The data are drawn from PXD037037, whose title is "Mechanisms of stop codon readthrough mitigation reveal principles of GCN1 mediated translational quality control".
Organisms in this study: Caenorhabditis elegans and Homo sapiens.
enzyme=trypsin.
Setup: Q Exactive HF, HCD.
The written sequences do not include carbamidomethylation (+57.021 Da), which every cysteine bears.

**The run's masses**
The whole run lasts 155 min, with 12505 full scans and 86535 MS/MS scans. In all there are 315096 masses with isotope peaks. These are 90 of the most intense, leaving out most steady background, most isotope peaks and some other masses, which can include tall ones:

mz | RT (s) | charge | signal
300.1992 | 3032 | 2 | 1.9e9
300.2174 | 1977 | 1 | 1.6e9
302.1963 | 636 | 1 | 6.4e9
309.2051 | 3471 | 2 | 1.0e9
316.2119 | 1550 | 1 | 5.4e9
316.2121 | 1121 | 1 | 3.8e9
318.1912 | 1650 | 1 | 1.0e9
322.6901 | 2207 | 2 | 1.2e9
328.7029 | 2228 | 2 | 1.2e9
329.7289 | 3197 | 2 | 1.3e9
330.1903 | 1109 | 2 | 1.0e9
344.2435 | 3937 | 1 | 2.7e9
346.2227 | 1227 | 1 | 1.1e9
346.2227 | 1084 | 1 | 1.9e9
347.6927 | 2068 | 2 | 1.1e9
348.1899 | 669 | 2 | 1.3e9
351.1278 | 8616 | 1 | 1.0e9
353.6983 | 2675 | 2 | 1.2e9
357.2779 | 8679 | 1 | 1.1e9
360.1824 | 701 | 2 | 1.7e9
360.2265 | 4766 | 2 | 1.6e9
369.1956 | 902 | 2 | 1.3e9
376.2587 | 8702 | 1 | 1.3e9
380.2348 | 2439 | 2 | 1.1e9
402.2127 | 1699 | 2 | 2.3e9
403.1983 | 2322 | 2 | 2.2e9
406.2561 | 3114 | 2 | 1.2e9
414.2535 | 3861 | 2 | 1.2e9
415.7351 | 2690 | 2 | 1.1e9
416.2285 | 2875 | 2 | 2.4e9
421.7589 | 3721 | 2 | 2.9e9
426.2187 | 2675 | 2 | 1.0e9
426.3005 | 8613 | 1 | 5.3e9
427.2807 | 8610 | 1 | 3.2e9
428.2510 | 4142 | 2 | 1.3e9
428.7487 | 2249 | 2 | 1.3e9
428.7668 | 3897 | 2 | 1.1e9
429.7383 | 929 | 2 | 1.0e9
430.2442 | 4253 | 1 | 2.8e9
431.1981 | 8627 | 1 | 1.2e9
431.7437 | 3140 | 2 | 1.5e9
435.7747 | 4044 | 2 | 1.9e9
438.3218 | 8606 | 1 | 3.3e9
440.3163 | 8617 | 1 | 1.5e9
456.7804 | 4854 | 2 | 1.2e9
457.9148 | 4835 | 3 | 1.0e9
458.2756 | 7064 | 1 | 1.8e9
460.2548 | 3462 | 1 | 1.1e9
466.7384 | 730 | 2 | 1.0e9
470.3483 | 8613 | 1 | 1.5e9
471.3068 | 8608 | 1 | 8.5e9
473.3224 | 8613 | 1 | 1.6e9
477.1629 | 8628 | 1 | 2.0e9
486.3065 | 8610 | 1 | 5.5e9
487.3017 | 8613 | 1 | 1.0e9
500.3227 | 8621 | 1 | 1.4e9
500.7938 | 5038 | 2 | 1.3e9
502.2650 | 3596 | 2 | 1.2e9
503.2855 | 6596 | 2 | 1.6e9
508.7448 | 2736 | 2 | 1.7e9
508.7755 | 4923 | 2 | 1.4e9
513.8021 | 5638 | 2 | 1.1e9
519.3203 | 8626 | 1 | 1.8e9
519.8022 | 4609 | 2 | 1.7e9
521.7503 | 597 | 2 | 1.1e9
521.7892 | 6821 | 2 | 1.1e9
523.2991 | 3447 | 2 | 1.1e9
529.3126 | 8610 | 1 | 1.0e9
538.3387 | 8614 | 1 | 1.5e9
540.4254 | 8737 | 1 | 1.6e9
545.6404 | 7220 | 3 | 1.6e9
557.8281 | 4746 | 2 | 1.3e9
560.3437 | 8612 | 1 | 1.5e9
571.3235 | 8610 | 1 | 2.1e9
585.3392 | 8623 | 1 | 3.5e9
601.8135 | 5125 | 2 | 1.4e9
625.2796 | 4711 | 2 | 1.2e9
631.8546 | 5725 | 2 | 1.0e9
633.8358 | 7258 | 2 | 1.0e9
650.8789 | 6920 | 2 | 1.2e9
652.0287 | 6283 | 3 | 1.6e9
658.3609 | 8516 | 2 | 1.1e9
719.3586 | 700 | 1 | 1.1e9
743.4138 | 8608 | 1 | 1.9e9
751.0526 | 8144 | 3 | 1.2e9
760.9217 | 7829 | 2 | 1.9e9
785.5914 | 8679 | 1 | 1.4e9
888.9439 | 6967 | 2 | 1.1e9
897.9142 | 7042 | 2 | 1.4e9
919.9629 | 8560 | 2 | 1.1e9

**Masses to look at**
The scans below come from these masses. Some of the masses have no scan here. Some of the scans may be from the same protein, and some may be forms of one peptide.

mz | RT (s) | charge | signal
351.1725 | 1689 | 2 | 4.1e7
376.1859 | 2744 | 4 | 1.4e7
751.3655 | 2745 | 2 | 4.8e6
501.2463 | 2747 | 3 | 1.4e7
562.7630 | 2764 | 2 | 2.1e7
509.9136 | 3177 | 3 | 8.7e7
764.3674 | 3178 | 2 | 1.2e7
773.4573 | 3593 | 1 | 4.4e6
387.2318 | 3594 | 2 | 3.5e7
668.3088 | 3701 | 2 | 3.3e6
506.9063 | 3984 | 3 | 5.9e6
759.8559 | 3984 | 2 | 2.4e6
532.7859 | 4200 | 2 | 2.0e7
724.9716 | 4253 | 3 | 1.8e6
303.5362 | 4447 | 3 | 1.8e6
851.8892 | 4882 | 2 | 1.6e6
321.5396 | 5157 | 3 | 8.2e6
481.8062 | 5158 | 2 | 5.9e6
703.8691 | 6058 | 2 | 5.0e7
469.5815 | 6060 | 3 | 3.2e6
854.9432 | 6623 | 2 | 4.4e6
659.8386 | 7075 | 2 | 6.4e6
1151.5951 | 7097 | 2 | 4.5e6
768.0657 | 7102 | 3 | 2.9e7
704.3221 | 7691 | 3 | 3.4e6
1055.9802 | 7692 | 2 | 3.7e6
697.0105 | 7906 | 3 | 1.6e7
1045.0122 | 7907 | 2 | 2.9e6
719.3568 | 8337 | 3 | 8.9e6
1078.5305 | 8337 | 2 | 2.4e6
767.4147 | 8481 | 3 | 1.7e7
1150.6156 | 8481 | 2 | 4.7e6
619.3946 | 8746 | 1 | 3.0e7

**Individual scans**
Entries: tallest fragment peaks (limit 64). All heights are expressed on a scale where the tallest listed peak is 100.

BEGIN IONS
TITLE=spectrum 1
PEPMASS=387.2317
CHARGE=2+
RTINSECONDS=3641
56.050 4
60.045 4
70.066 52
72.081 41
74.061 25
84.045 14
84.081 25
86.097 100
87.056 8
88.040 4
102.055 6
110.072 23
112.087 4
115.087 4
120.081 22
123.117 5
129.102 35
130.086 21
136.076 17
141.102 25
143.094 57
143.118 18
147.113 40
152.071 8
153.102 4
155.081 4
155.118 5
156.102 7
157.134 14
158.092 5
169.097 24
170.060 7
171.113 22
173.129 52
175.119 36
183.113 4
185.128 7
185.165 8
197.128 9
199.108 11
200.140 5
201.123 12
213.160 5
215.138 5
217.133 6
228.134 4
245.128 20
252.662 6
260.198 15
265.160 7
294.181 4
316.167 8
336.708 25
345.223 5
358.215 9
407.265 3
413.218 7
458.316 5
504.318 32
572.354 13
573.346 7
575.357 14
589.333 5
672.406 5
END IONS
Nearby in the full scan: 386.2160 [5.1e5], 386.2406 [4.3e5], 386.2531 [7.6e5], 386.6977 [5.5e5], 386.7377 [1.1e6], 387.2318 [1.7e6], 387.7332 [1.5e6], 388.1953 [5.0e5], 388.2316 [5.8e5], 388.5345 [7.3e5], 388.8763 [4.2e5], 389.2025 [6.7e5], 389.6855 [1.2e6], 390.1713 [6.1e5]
Hits:
1) TPAPFIK, 0.99
Peak annotations:
86.097: imm. L/I
70.066: imm. P
147.113: y1
129.102: y1-H2O
504.318: y4
336.708: y6 2+
74.061: a1
84.081: imm. K-NH3
171.113: a2
120.081: imm. F
130.086: y1-NH3
260.198: y2
575.357: y5
199.108: b2
358.215: int(PFI)
316.167: int(APF)
413.218: int(PAPF)
252.662: y4 2+
672.406: y6
407.265: y3

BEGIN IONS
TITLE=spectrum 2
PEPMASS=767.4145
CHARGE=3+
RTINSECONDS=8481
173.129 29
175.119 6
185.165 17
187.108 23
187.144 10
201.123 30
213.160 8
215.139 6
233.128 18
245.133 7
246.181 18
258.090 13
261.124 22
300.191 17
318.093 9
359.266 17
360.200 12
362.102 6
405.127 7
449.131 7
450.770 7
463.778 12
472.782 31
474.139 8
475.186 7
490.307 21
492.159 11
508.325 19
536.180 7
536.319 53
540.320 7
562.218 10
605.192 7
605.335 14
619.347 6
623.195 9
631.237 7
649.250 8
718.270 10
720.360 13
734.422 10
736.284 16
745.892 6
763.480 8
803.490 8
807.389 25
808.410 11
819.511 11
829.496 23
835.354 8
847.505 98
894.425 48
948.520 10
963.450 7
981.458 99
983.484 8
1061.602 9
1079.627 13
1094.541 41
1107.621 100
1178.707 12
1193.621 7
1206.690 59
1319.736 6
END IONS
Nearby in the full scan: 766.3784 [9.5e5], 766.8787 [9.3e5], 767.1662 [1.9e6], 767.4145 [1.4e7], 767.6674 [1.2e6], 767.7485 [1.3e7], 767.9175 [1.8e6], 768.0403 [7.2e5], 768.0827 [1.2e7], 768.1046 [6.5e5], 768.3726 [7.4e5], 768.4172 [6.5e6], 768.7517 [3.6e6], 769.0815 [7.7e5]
Hits:
1) SLVVHPTLPYVISSSDDMLVK, 0.99
Peak annotations:
1107.621: b10
981.458: y9
847.505: b8
1206.690: b11
536.319: b5
894.425: y8
1094.541: y10
472.782: b9 2+
201.123: b2
173.129: a2
807.389: y7
829.496: b8-H2O
261.124: int(PY)
490.307: y4
508.325: a5
233.128: int(PY-CO)
246.181: y2
300.191: b3
185.165: int(LV-CO)
359.266: y3
605.335: y5
720.360: y6
1079.627: a10
463.778: b9-H2O 2+
819.511: a8
734.422: b7
187.144: int(TL-CO)
318.093: int(SDD)
213.160: int(LV)
245.133: int(ML)
449.131: int(SDDM)
475.186: int(DDML)
963.450: y9-H2O
405.127: int(SSDD)
362.102: int(DDM)
215.139: int(TL)

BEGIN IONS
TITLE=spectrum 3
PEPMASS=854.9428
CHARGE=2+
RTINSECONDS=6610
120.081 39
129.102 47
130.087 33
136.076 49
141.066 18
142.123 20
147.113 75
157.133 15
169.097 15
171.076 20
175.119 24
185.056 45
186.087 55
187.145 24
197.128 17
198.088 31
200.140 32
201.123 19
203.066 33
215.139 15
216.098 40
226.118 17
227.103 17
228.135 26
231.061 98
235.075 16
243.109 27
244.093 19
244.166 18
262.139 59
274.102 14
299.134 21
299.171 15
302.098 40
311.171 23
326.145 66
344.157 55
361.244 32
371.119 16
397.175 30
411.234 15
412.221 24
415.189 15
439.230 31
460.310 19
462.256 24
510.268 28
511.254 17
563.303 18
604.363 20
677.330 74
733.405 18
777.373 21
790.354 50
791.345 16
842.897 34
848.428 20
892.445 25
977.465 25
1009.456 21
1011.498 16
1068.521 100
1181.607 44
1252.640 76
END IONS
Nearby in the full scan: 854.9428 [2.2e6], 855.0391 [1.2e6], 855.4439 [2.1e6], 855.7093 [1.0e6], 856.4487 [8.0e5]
Hits:
1) GANTIAIGYDEGSVTLK, 0.99
Peak annotations:
1068.521: y10
1252.640: y12
147.113: y1
326.145: b4-H2O
344.157: b4
136.076: imm. Y
129.102: y1-H2O
1181.607: y11
302.098: int(DEG)
130.087: y1-NH3
361.244: y3
439.230: b5-H2O
510.268: b6-H2O
243.109: b3
604.363: y6
848.428: y8
460.310: y4
733.405: y7
511.254: b6-NH3
1011.498: y9
274.102: int(EGS)

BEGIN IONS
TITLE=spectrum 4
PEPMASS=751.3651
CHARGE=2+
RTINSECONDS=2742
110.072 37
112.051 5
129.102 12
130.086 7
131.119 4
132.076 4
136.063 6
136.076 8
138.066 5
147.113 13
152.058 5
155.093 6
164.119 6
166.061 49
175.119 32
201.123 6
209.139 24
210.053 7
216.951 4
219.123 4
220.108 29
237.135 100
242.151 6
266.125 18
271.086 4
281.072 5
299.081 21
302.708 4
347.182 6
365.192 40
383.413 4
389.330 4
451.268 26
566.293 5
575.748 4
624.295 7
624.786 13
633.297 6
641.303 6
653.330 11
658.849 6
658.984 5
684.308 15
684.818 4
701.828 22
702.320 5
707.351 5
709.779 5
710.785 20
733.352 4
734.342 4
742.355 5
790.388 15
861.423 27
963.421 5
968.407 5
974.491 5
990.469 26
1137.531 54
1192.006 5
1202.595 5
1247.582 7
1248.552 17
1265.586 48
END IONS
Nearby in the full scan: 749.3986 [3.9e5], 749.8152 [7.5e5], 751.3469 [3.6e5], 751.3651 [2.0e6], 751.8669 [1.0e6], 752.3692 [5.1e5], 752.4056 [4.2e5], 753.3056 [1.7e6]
Hits:
1) VHQFEAHSDYLR, 0.99
Peak annotations:
237.135: b2
1137.531: y9
1265.586: y10
365.192: b3
110.072: imm. H
175.119: y1
861.423: y7
451.268: y3
990.469: y8
209.139: a2
701.828: y11 2+
266.125: int(HQ)
1248.552: y10-NH3
790.388: y6
624.786: y10-NH3 2+
653.330: y5
136.076: imm. Y
1247.582: y10-H2O
624.295: y10-H2O 2+
347.182: b3-H2O
633.297: y10 2+
641.303: b5
742.355: p-H2O 2+
566.293: y4
219.123: b2-H2O

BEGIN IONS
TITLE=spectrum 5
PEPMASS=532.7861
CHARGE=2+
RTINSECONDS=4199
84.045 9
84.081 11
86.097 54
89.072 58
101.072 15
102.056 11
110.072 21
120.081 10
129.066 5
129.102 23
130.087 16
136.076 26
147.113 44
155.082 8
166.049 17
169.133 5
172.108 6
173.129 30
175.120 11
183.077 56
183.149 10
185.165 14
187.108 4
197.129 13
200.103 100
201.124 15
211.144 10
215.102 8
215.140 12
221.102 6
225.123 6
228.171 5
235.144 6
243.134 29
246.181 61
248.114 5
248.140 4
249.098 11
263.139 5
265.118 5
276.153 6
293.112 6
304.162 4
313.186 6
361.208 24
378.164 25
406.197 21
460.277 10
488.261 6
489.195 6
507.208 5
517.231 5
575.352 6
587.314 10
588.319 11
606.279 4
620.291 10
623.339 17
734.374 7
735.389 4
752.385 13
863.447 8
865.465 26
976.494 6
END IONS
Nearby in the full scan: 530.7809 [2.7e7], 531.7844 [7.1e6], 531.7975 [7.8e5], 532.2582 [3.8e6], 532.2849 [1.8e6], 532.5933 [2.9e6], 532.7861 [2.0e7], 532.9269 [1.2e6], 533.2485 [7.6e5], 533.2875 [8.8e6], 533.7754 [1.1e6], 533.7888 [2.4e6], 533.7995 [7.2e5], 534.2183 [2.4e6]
Hits:
1) AQLEYVDVK, 0.99
Peak annotations:
200.103: b2
246.181: y2
183.077: b2-NH3
86.097: imm. L/I
147.113: y1
243.134: int(LE)
136.076: imm. Y
865.465: y7
378.164: int(YVD)
361.208: y3
129.102: y1-H2O
406.197: int(LEY)
623.339: y5
130.087: y1-NH3
101.072: imm. Q
752.385: y6
215.140: int(LE-CO)
102.056: imm. E
84.081: imm. K-NH3
460.277: y4
84.045: imm. E-H2O
215.102: int(VD)
734.374: y6-H2O
293.112: int(EY)
225.123: int(LE-H2O)
313.186: b3
976.494: y8-NH3
172.108: a2
488.261: y8-H2O 2+
235.144: int(YV-CO)
265.118: int(EY-CO)
263.139: int(YV)
507.208: int(EYVD)
228.171: y2-H2O
187.108: int(VD-CO)

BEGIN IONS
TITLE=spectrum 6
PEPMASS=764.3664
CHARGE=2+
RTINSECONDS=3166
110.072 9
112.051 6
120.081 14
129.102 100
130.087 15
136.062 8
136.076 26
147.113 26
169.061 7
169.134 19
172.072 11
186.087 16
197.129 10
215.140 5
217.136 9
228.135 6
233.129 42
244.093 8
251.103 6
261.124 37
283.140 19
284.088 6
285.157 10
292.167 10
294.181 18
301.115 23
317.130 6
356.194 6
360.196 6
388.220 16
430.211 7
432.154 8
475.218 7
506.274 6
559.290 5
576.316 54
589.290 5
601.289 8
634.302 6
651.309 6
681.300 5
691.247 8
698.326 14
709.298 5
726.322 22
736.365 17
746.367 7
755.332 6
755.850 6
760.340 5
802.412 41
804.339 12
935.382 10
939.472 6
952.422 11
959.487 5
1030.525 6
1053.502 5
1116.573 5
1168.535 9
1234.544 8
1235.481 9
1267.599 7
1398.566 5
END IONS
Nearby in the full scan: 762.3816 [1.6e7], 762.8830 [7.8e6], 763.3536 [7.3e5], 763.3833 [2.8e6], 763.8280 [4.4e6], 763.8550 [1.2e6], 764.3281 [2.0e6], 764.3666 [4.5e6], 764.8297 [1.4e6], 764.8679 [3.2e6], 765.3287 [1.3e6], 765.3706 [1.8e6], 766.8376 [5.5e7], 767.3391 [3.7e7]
Hits:
1) PYVDNHPEPGQFK, 0.99
Peak annotations:
129.102: y1-H2O
576.316: y5
233.129: a2
802.412: y7
261.124: b2
136.076: imm. Y
147.113: y1
726.322: b6
283.140: int(PGQ)
294.181: y2
186.087: int(GQ)
130.087: y1-NH3
120.081: imm. F
698.326: a6
952.422: b8
935.382: b8-NH3
1168.535: y10
110.072: imm. H
1234.544: b11
475.218: b4
430.211: int(PGQF)
1267.599: y11
360.196: b3
755.850: p-NH3 2+
939.472: y8
634.302: y11 2+
709.298: b6-NH3
1053.502: y9
559.290: y5-NH3

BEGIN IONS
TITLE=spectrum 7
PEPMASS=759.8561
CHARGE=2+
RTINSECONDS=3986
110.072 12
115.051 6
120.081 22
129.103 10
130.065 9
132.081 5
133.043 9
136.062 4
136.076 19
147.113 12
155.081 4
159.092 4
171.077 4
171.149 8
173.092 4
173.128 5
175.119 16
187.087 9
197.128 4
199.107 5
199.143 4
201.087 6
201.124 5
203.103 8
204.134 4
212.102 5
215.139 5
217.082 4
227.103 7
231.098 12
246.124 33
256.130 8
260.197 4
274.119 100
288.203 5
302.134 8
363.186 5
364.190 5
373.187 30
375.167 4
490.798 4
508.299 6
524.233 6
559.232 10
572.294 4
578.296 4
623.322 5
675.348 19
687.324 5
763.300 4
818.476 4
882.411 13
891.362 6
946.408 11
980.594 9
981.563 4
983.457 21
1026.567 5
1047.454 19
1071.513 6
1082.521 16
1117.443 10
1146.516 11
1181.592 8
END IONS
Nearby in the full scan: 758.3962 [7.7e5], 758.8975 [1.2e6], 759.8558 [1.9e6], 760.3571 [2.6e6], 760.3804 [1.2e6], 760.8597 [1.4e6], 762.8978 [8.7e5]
Hits:
1) SWVVTGSDDM(+15.99)HIR, 0.99
Peak annotations:
274.119: b2
246.124: a2
373.187: b3
983.457: y9-CH4SO
1047.454: y9
175.119: y1
1082.521: y10-CH4SO
882.411: y8-CH4SO
110.072: imm. H
1146.516: y10
946.408: y8
1181.592: y11-CH4SO
524.233: y9 2+
508.299: y4-CH4SO
623.322: y5-CH4SO
288.203: y2
687.324: y5
159.092: imm. W
572.294: y4

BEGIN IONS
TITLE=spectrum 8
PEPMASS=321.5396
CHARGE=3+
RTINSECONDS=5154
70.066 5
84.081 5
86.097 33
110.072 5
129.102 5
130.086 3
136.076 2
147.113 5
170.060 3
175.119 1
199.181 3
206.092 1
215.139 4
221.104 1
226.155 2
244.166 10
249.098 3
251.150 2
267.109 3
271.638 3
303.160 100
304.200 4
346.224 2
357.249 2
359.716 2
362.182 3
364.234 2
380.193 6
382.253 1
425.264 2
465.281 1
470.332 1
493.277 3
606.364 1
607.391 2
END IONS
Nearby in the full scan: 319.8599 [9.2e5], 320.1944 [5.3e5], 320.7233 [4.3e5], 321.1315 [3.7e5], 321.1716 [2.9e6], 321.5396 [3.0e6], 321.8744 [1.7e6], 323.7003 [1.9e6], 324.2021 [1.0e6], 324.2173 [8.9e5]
Hits:
1) LLEHLLPK, 0.99
Peak annotations:
86.097: imm. L/I
244.166: y2
380.193: int(LEH)
129.102: y1-H2O
110.072: imm. H
147.113: y1
84.081: imm. K-NH3
70.066: imm. P
304.200: y5 2+
493.277: b4
130.086: y1-NH3
199.181: a2
362.182: int(LEH-H2O)
364.234: int(HLL)
226.155: y2-H2O
357.249: y3
359.716: y6-H2O 2+
425.264: y7 2+
607.391: y5
606.364: b5
465.281: a4
470.332: y4

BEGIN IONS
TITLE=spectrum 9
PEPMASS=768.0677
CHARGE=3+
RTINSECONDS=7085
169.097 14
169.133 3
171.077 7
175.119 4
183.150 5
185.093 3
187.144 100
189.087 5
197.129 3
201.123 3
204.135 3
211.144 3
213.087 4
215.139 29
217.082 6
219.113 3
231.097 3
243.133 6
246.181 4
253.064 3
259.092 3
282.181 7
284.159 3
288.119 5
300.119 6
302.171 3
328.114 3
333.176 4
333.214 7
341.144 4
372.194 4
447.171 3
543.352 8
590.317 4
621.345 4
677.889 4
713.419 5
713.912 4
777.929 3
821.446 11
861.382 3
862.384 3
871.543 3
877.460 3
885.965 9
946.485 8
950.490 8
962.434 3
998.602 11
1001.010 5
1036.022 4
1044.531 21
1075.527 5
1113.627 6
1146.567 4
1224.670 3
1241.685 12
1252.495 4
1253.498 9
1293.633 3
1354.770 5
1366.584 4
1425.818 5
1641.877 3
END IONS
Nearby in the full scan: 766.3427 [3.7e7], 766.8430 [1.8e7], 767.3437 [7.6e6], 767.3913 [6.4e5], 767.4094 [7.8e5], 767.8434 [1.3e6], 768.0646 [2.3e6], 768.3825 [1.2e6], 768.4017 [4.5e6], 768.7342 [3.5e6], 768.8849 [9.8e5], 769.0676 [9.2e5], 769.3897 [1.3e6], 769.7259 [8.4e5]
Hits:
1) TISTEESEAIQDGERLPLSVK, 0.99
Peak annotations:
187.144: a2
215.139: b2
1044.531: y19 2+
1241.685: y11
821.446: y15 2+
998.602: y9
885.965: y16 2+
950.490: y17 2+
543.352: y5
171.077: int(ST-H2O)
333.214: y3
217.082: int(ES)
1113.627: y10
189.087: int(ST)
1354.770: y12
183.150: int(LP-CO)
1425.818: y13
1001.010: y18 2+
288.119: int(SEA)
246.181: y2
213.087: int(TE-H2O)
1036.022: y19-NH3 2+
621.345: y11 2+
677.889: y12 2+
447.171: int(STEE)
201.123: int(IS)
259.092: int(EE)
197.129: b2-H2O
777.929: y14 2+
231.097: int(TE)
302.171: b3
877.460: y16-NH3 2+
1224.670: y11-NH3
284.159: b3-H2O
211.144: int(LP)
1641.877: y15
Further peaks fit a co-eluting peptide: EIFAEGADLSGIADK (2+, m/z 768.38): b2 243.133, y3 333.176, y6 590.317, y10 946.485, y11 1075.527, y12 1146.567, y13 1293.633

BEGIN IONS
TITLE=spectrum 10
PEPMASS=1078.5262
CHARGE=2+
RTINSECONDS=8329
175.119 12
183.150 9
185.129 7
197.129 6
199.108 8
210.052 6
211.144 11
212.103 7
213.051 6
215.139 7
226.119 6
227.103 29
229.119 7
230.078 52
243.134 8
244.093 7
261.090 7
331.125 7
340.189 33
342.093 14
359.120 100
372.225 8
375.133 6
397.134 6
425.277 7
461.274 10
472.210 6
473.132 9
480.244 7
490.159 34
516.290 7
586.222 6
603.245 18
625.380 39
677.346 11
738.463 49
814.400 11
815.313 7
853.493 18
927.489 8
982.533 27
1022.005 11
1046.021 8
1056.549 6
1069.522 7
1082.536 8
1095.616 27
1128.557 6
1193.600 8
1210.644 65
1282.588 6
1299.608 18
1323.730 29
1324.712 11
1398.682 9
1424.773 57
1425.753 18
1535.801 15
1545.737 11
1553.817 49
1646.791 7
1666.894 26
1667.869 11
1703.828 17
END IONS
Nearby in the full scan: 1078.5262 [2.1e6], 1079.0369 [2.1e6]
Hits:
1) DNEMLETIDIEDLPRPQK, 0.90
Peak annotations:
359.120: b3
1210.644: y10
1424.773: y12
230.078: b2
1553.817: y13
738.463: y6
625.380: y5
490.159: b4
1323.730: y11
1095.616: y9
982.533: y8
1666.894: y14
603.245: b5
853.493: y7
1535.801: y13-H2O
342.093: b3-NH3
211.144: int(LP)
183.150: int(LP-CO)
473.132: b4-NH3
372.225: y3
243.134: int(LE)
229.119: int(ID)
244.093: int(NE)
261.090: int(EM)
331.125: a3
1069.522: p-H2O 2+
215.139: int(TI)
213.051: b2-NH3
226.119: int(PQ)
197.129: int(TI-H2O)
586.222: b5-NH3
375.133: int(NEM)

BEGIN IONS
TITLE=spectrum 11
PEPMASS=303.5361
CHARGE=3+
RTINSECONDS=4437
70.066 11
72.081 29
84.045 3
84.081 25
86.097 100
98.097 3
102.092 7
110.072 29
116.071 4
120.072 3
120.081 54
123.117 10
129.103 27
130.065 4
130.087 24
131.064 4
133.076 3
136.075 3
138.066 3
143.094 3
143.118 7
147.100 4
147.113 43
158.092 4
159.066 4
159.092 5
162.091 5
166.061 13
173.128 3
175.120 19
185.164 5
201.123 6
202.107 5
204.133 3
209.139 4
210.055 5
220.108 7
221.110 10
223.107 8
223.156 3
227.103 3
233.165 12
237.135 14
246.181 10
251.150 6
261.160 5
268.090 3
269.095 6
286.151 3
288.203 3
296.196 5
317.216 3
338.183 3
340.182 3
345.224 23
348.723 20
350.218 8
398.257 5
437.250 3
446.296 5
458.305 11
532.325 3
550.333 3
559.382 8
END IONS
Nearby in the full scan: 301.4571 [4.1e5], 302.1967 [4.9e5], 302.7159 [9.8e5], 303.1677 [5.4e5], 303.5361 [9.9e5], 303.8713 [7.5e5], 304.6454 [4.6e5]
Hits:
1) LVHLSLVK, 0.99
Peak annotations:
86.097: imm. L/I
147.113: y1
72.081: imm. V
110.072: imm. H
129.103: y1-H2O
84.081: imm. K-NH3
130.087: y1-NH3
348.723: y6 2+
237.135: int(VH)
246.181: y2
350.218: b3
559.382: y5
251.150: int(HL)
201.123: int(LS)
446.296: y4
398.257: y7 2+
185.164: a2
209.139: int(VH-CO)
173.128: int(LS-CO)
550.333: b5
532.325: b5-H2O
437.250: int(VHLS)
338.183: int(HLS)
223.156: int(HL-CO)

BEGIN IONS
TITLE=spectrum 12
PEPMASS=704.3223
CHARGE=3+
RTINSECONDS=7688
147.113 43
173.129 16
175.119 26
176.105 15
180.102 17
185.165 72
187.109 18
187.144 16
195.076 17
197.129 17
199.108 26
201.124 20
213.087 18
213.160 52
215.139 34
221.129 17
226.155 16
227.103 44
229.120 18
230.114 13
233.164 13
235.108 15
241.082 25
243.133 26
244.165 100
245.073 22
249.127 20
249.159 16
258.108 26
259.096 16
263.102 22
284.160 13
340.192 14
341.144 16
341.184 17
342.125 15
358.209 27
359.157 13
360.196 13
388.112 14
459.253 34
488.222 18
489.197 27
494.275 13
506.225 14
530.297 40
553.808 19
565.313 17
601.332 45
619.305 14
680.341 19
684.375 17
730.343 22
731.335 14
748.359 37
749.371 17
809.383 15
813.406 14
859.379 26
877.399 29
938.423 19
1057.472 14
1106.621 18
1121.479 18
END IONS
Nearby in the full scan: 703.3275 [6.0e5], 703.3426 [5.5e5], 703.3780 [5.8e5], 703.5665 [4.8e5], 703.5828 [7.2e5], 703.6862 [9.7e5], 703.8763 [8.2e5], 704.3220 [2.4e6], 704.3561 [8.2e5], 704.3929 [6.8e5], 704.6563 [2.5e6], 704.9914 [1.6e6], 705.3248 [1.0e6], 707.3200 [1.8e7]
Hits:
1) QETFLEEIDEEM(+15.99)AATNPK, 0.99
Peak annotations:
244.165: y2
601.332: y6
147.113: y1
530.297: y5
748.359: b6
215.139: int(LE-CO)
459.253: y4
877.399: b7
358.209: y3
489.197: b4-NH3
243.133: int(LE)
258.108: b2
859.379: b7-H2O
241.082: b2-NH3
730.343: b6-H2O
201.124: int(ID-CO)
1121.479: y10
229.120: int(ID)
341.184: y3-NH3
221.129: y4-H2O 2+
226.155: y2-H2O
341.144: b3-H2O
813.406: y8-CH4SO
619.305: b5
506.225: b4
230.114: a2
359.157: b3

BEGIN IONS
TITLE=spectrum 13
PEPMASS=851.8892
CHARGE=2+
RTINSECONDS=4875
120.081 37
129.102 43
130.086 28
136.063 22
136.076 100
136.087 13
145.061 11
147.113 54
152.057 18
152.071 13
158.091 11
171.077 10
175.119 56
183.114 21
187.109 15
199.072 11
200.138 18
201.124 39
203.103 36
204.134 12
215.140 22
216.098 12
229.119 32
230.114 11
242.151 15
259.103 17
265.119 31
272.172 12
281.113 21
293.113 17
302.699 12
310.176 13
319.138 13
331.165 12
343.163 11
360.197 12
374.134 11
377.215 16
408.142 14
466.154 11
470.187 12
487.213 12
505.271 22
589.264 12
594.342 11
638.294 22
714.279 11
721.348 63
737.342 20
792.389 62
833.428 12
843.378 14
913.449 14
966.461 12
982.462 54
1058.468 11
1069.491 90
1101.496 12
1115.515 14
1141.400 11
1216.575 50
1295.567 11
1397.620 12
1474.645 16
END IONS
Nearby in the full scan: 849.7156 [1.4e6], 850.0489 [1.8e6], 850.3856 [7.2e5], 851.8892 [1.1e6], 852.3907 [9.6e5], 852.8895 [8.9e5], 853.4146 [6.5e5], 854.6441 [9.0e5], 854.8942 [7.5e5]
Hits: unassigned

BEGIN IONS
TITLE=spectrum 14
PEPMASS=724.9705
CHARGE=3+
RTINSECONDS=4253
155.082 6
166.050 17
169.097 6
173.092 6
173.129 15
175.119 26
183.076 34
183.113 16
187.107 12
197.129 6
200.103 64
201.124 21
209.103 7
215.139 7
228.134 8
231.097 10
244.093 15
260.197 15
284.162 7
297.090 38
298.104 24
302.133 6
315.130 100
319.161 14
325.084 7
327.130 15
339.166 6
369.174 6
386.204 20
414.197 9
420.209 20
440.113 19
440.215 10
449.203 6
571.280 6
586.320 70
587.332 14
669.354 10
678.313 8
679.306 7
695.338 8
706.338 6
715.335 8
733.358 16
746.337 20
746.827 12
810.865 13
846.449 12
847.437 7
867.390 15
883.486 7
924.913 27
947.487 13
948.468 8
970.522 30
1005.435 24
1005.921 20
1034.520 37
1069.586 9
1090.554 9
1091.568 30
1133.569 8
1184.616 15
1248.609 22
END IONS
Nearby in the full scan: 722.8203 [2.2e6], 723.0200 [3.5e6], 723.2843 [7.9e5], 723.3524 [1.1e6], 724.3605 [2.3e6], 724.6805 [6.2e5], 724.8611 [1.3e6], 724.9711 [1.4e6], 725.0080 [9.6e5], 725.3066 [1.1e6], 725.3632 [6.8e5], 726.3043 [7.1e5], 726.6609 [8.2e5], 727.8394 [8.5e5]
Hits: unidentified

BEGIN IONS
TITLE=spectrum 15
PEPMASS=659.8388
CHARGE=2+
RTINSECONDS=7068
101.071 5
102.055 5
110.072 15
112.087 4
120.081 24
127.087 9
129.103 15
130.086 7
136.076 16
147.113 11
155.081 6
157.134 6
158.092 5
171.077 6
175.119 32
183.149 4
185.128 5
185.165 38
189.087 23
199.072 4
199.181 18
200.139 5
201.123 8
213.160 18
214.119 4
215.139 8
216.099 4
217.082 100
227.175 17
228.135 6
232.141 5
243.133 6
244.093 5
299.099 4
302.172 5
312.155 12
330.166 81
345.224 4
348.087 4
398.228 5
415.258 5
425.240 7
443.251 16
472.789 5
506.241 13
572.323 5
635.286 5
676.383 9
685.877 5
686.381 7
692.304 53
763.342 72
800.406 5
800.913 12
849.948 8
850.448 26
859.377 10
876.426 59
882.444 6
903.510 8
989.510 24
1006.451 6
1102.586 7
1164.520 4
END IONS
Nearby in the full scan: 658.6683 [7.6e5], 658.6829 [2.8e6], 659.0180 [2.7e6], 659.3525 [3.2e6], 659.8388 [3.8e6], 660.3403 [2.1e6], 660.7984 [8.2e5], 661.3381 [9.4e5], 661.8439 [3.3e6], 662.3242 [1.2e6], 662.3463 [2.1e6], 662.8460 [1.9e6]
Hits: unidentified

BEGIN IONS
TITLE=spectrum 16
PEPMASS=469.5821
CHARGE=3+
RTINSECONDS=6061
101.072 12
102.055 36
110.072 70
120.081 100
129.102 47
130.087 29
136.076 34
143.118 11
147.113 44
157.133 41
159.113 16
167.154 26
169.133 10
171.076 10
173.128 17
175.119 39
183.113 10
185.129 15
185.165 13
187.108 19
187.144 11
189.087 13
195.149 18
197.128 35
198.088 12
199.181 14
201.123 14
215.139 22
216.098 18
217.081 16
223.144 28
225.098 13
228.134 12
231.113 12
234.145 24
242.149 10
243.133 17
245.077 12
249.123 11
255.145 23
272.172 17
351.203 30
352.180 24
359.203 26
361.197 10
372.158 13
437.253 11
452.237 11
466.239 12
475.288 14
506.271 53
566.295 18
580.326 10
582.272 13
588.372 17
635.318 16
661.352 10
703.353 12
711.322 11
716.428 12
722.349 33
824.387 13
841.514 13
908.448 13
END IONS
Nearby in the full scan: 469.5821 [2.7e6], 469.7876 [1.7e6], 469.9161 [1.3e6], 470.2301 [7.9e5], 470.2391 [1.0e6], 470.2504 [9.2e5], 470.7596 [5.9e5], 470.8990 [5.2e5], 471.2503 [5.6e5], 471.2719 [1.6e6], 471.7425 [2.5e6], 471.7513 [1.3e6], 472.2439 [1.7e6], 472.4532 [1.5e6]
Hits:
1) ALNTVSVSEFSPR, 0.90
Peak annotations:
120.081: imm. F
506.271: y4
157.133: a2
175.119: y1
102.055: imm. E
722.349: y6
359.203: y3
255.145: y2-NH3
272.172: y2
635.318: y5
185.129: b2
908.448: y8

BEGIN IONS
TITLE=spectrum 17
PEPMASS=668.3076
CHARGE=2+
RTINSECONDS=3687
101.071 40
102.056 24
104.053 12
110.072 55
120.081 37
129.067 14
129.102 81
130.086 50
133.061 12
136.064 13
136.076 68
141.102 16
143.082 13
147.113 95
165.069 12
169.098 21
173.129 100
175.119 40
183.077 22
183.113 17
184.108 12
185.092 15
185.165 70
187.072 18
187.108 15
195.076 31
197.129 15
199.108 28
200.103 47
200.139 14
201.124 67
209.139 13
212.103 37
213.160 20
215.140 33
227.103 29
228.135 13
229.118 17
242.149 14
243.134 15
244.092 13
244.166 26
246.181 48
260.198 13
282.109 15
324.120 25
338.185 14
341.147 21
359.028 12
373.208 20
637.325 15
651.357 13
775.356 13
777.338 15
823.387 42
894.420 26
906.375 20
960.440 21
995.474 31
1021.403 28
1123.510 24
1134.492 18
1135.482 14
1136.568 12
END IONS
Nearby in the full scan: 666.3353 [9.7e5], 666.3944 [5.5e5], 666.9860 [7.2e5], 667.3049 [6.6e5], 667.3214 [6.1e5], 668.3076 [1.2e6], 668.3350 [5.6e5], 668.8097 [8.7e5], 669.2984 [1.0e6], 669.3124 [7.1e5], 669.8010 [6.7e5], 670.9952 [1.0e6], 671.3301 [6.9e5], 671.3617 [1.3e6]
Hits:
1) NPETAGEEFDVK, 0.99
Peak annotations:
147.113: y1
129.102: y1-H2O
130.086: y1-NH3
246.181: y2
823.387: y7
120.081: imm. F
212.103: b2
195.076: b2-NH3
995.474: y9
894.420: y8
324.120: b3-NH3
102.056: imm. E
341.147: b3
637.325: y5
184.108: a2

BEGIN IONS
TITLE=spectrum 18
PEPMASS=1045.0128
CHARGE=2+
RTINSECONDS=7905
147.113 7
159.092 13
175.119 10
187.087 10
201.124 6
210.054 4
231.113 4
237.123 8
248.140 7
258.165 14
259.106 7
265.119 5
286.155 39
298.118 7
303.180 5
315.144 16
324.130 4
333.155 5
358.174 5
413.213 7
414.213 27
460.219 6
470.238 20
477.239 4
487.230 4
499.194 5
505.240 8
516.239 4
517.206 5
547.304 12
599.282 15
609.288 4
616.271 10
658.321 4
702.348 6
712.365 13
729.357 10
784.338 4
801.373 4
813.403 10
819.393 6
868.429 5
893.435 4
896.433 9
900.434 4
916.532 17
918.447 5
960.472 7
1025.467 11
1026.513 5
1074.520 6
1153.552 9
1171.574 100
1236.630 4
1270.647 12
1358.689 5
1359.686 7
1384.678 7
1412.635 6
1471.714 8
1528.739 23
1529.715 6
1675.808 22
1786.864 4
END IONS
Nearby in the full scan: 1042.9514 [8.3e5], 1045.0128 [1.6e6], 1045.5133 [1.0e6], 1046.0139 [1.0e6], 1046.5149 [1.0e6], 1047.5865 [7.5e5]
Hits:
1) VWQFGSNVPNFTLEGHEK, 0.99
Peak annotations:
1171.574: y10
286.155: b2
414.213: b3
1528.739: y14
1675.808: y15
470.238: y4
315.144: int(WQ)
599.282: y5
258.165: a2
712.365: y6
159.092: imm. W
1270.647: y11
813.403: y7
1153.552: y10-H2O
1471.714: y13
413.213: y3
1384.678: y12
147.113: y1
960.472: y8
259.106: int(GSN)
460.219: int(PNFT)
1074.520: y9
702.348: int(PNFTLE)
918.447: b8
333.155: int(QFG)
358.174: int(GSNV)
324.130: int(EGH)
893.435: y16-H2O 2+
801.373: b7-H2O
1786.864: y16-NH3
900.434: b8-H2O

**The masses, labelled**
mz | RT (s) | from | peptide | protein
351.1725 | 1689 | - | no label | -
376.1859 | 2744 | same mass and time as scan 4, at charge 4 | VHQFEAHSDYLR | copb-2
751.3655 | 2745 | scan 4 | VHQFEAHSDYLR | copb-2
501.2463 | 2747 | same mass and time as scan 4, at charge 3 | VHQFEAHSDYLR | copb-2
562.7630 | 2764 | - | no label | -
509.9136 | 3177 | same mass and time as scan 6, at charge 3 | PYVDNHPEPGQFK | nduf-5
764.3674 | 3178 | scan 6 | PYVDNHPEPGQFK | nduf-5
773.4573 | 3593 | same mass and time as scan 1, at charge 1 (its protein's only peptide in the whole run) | TPAPFIK | cas-2 (rests on one peptide)
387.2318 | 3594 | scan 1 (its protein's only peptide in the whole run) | TPAPFIK | cas-2 (rests on one peptide)
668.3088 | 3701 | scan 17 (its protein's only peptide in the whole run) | NPETAGEEFDVK | afmd-2 (rests on one peptide)
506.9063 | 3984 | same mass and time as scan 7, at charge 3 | SWVVTGSDDM(+15.99)HIR | copb-2
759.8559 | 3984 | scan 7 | SWVVTGSDDM(+15.99)HIR | copb-2
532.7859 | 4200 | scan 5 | AQLEYVDVK | Uncharacterized protein (Q19303)
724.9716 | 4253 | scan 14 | no label | -
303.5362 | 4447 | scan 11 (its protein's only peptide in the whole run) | LVHLSLVK | nol-14 (rests on one peptide)
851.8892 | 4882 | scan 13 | no label | -
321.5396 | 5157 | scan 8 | LLEHLLPK | rfc-3
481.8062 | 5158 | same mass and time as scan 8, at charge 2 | LLEHLLPK | rfc-3
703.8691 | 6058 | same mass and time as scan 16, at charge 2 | ALNTVSVSEFSPR | nduf-11
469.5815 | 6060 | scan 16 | ALNTVSVSEFSPR | nduf-11
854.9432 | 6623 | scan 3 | GANTIAIGYDEGSVTLK | copb-2
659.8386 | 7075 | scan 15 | no label | -
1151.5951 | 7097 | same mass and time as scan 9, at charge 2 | TISTEESEAIQDGERLPLSVK | copb-2
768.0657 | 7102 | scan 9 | TISTEESEAIQDGERLPLSVK | copb-2
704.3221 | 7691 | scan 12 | QETFLEEIDEEM(+15.99)AATNPK | coa-3
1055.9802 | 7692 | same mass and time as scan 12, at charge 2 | QETFLEEIDEEM(+15.99)AATNPK | coa-3
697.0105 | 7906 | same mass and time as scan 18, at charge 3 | VWQFGSNVPNFTLEGHEK | copb-2
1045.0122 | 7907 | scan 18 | VWQFGSNVPNFTLEGHEK | copb-2
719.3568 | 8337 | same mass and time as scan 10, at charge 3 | DNEMLETIDIEDLPRPQK | coa-3
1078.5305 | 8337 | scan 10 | DNEMLETIDIEDLPRPQK | coa-3
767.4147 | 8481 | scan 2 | SLVVHPTLPYVISSSDDMLVK | copb-2
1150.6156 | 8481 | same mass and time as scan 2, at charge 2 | SLVVHPTLPYVISSSDDMLVK | copb-2
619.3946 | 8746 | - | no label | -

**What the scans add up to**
- Scans 2, 3, 4, 7, 9 and 18: 6 peptides of Probable coatomer subunit beta' (copb-2, Q20168). These scans cover residues 70-82, 92-124, 169-186, 282-298 and 329-349 of its 1000 residues.
- Scans 10 and 12: 2 peptides of Cytochrome c oxidase assembly factor 3 (coa-3, Q20033). These scans cover residues 43-60 and 108-125 of its 133 residues.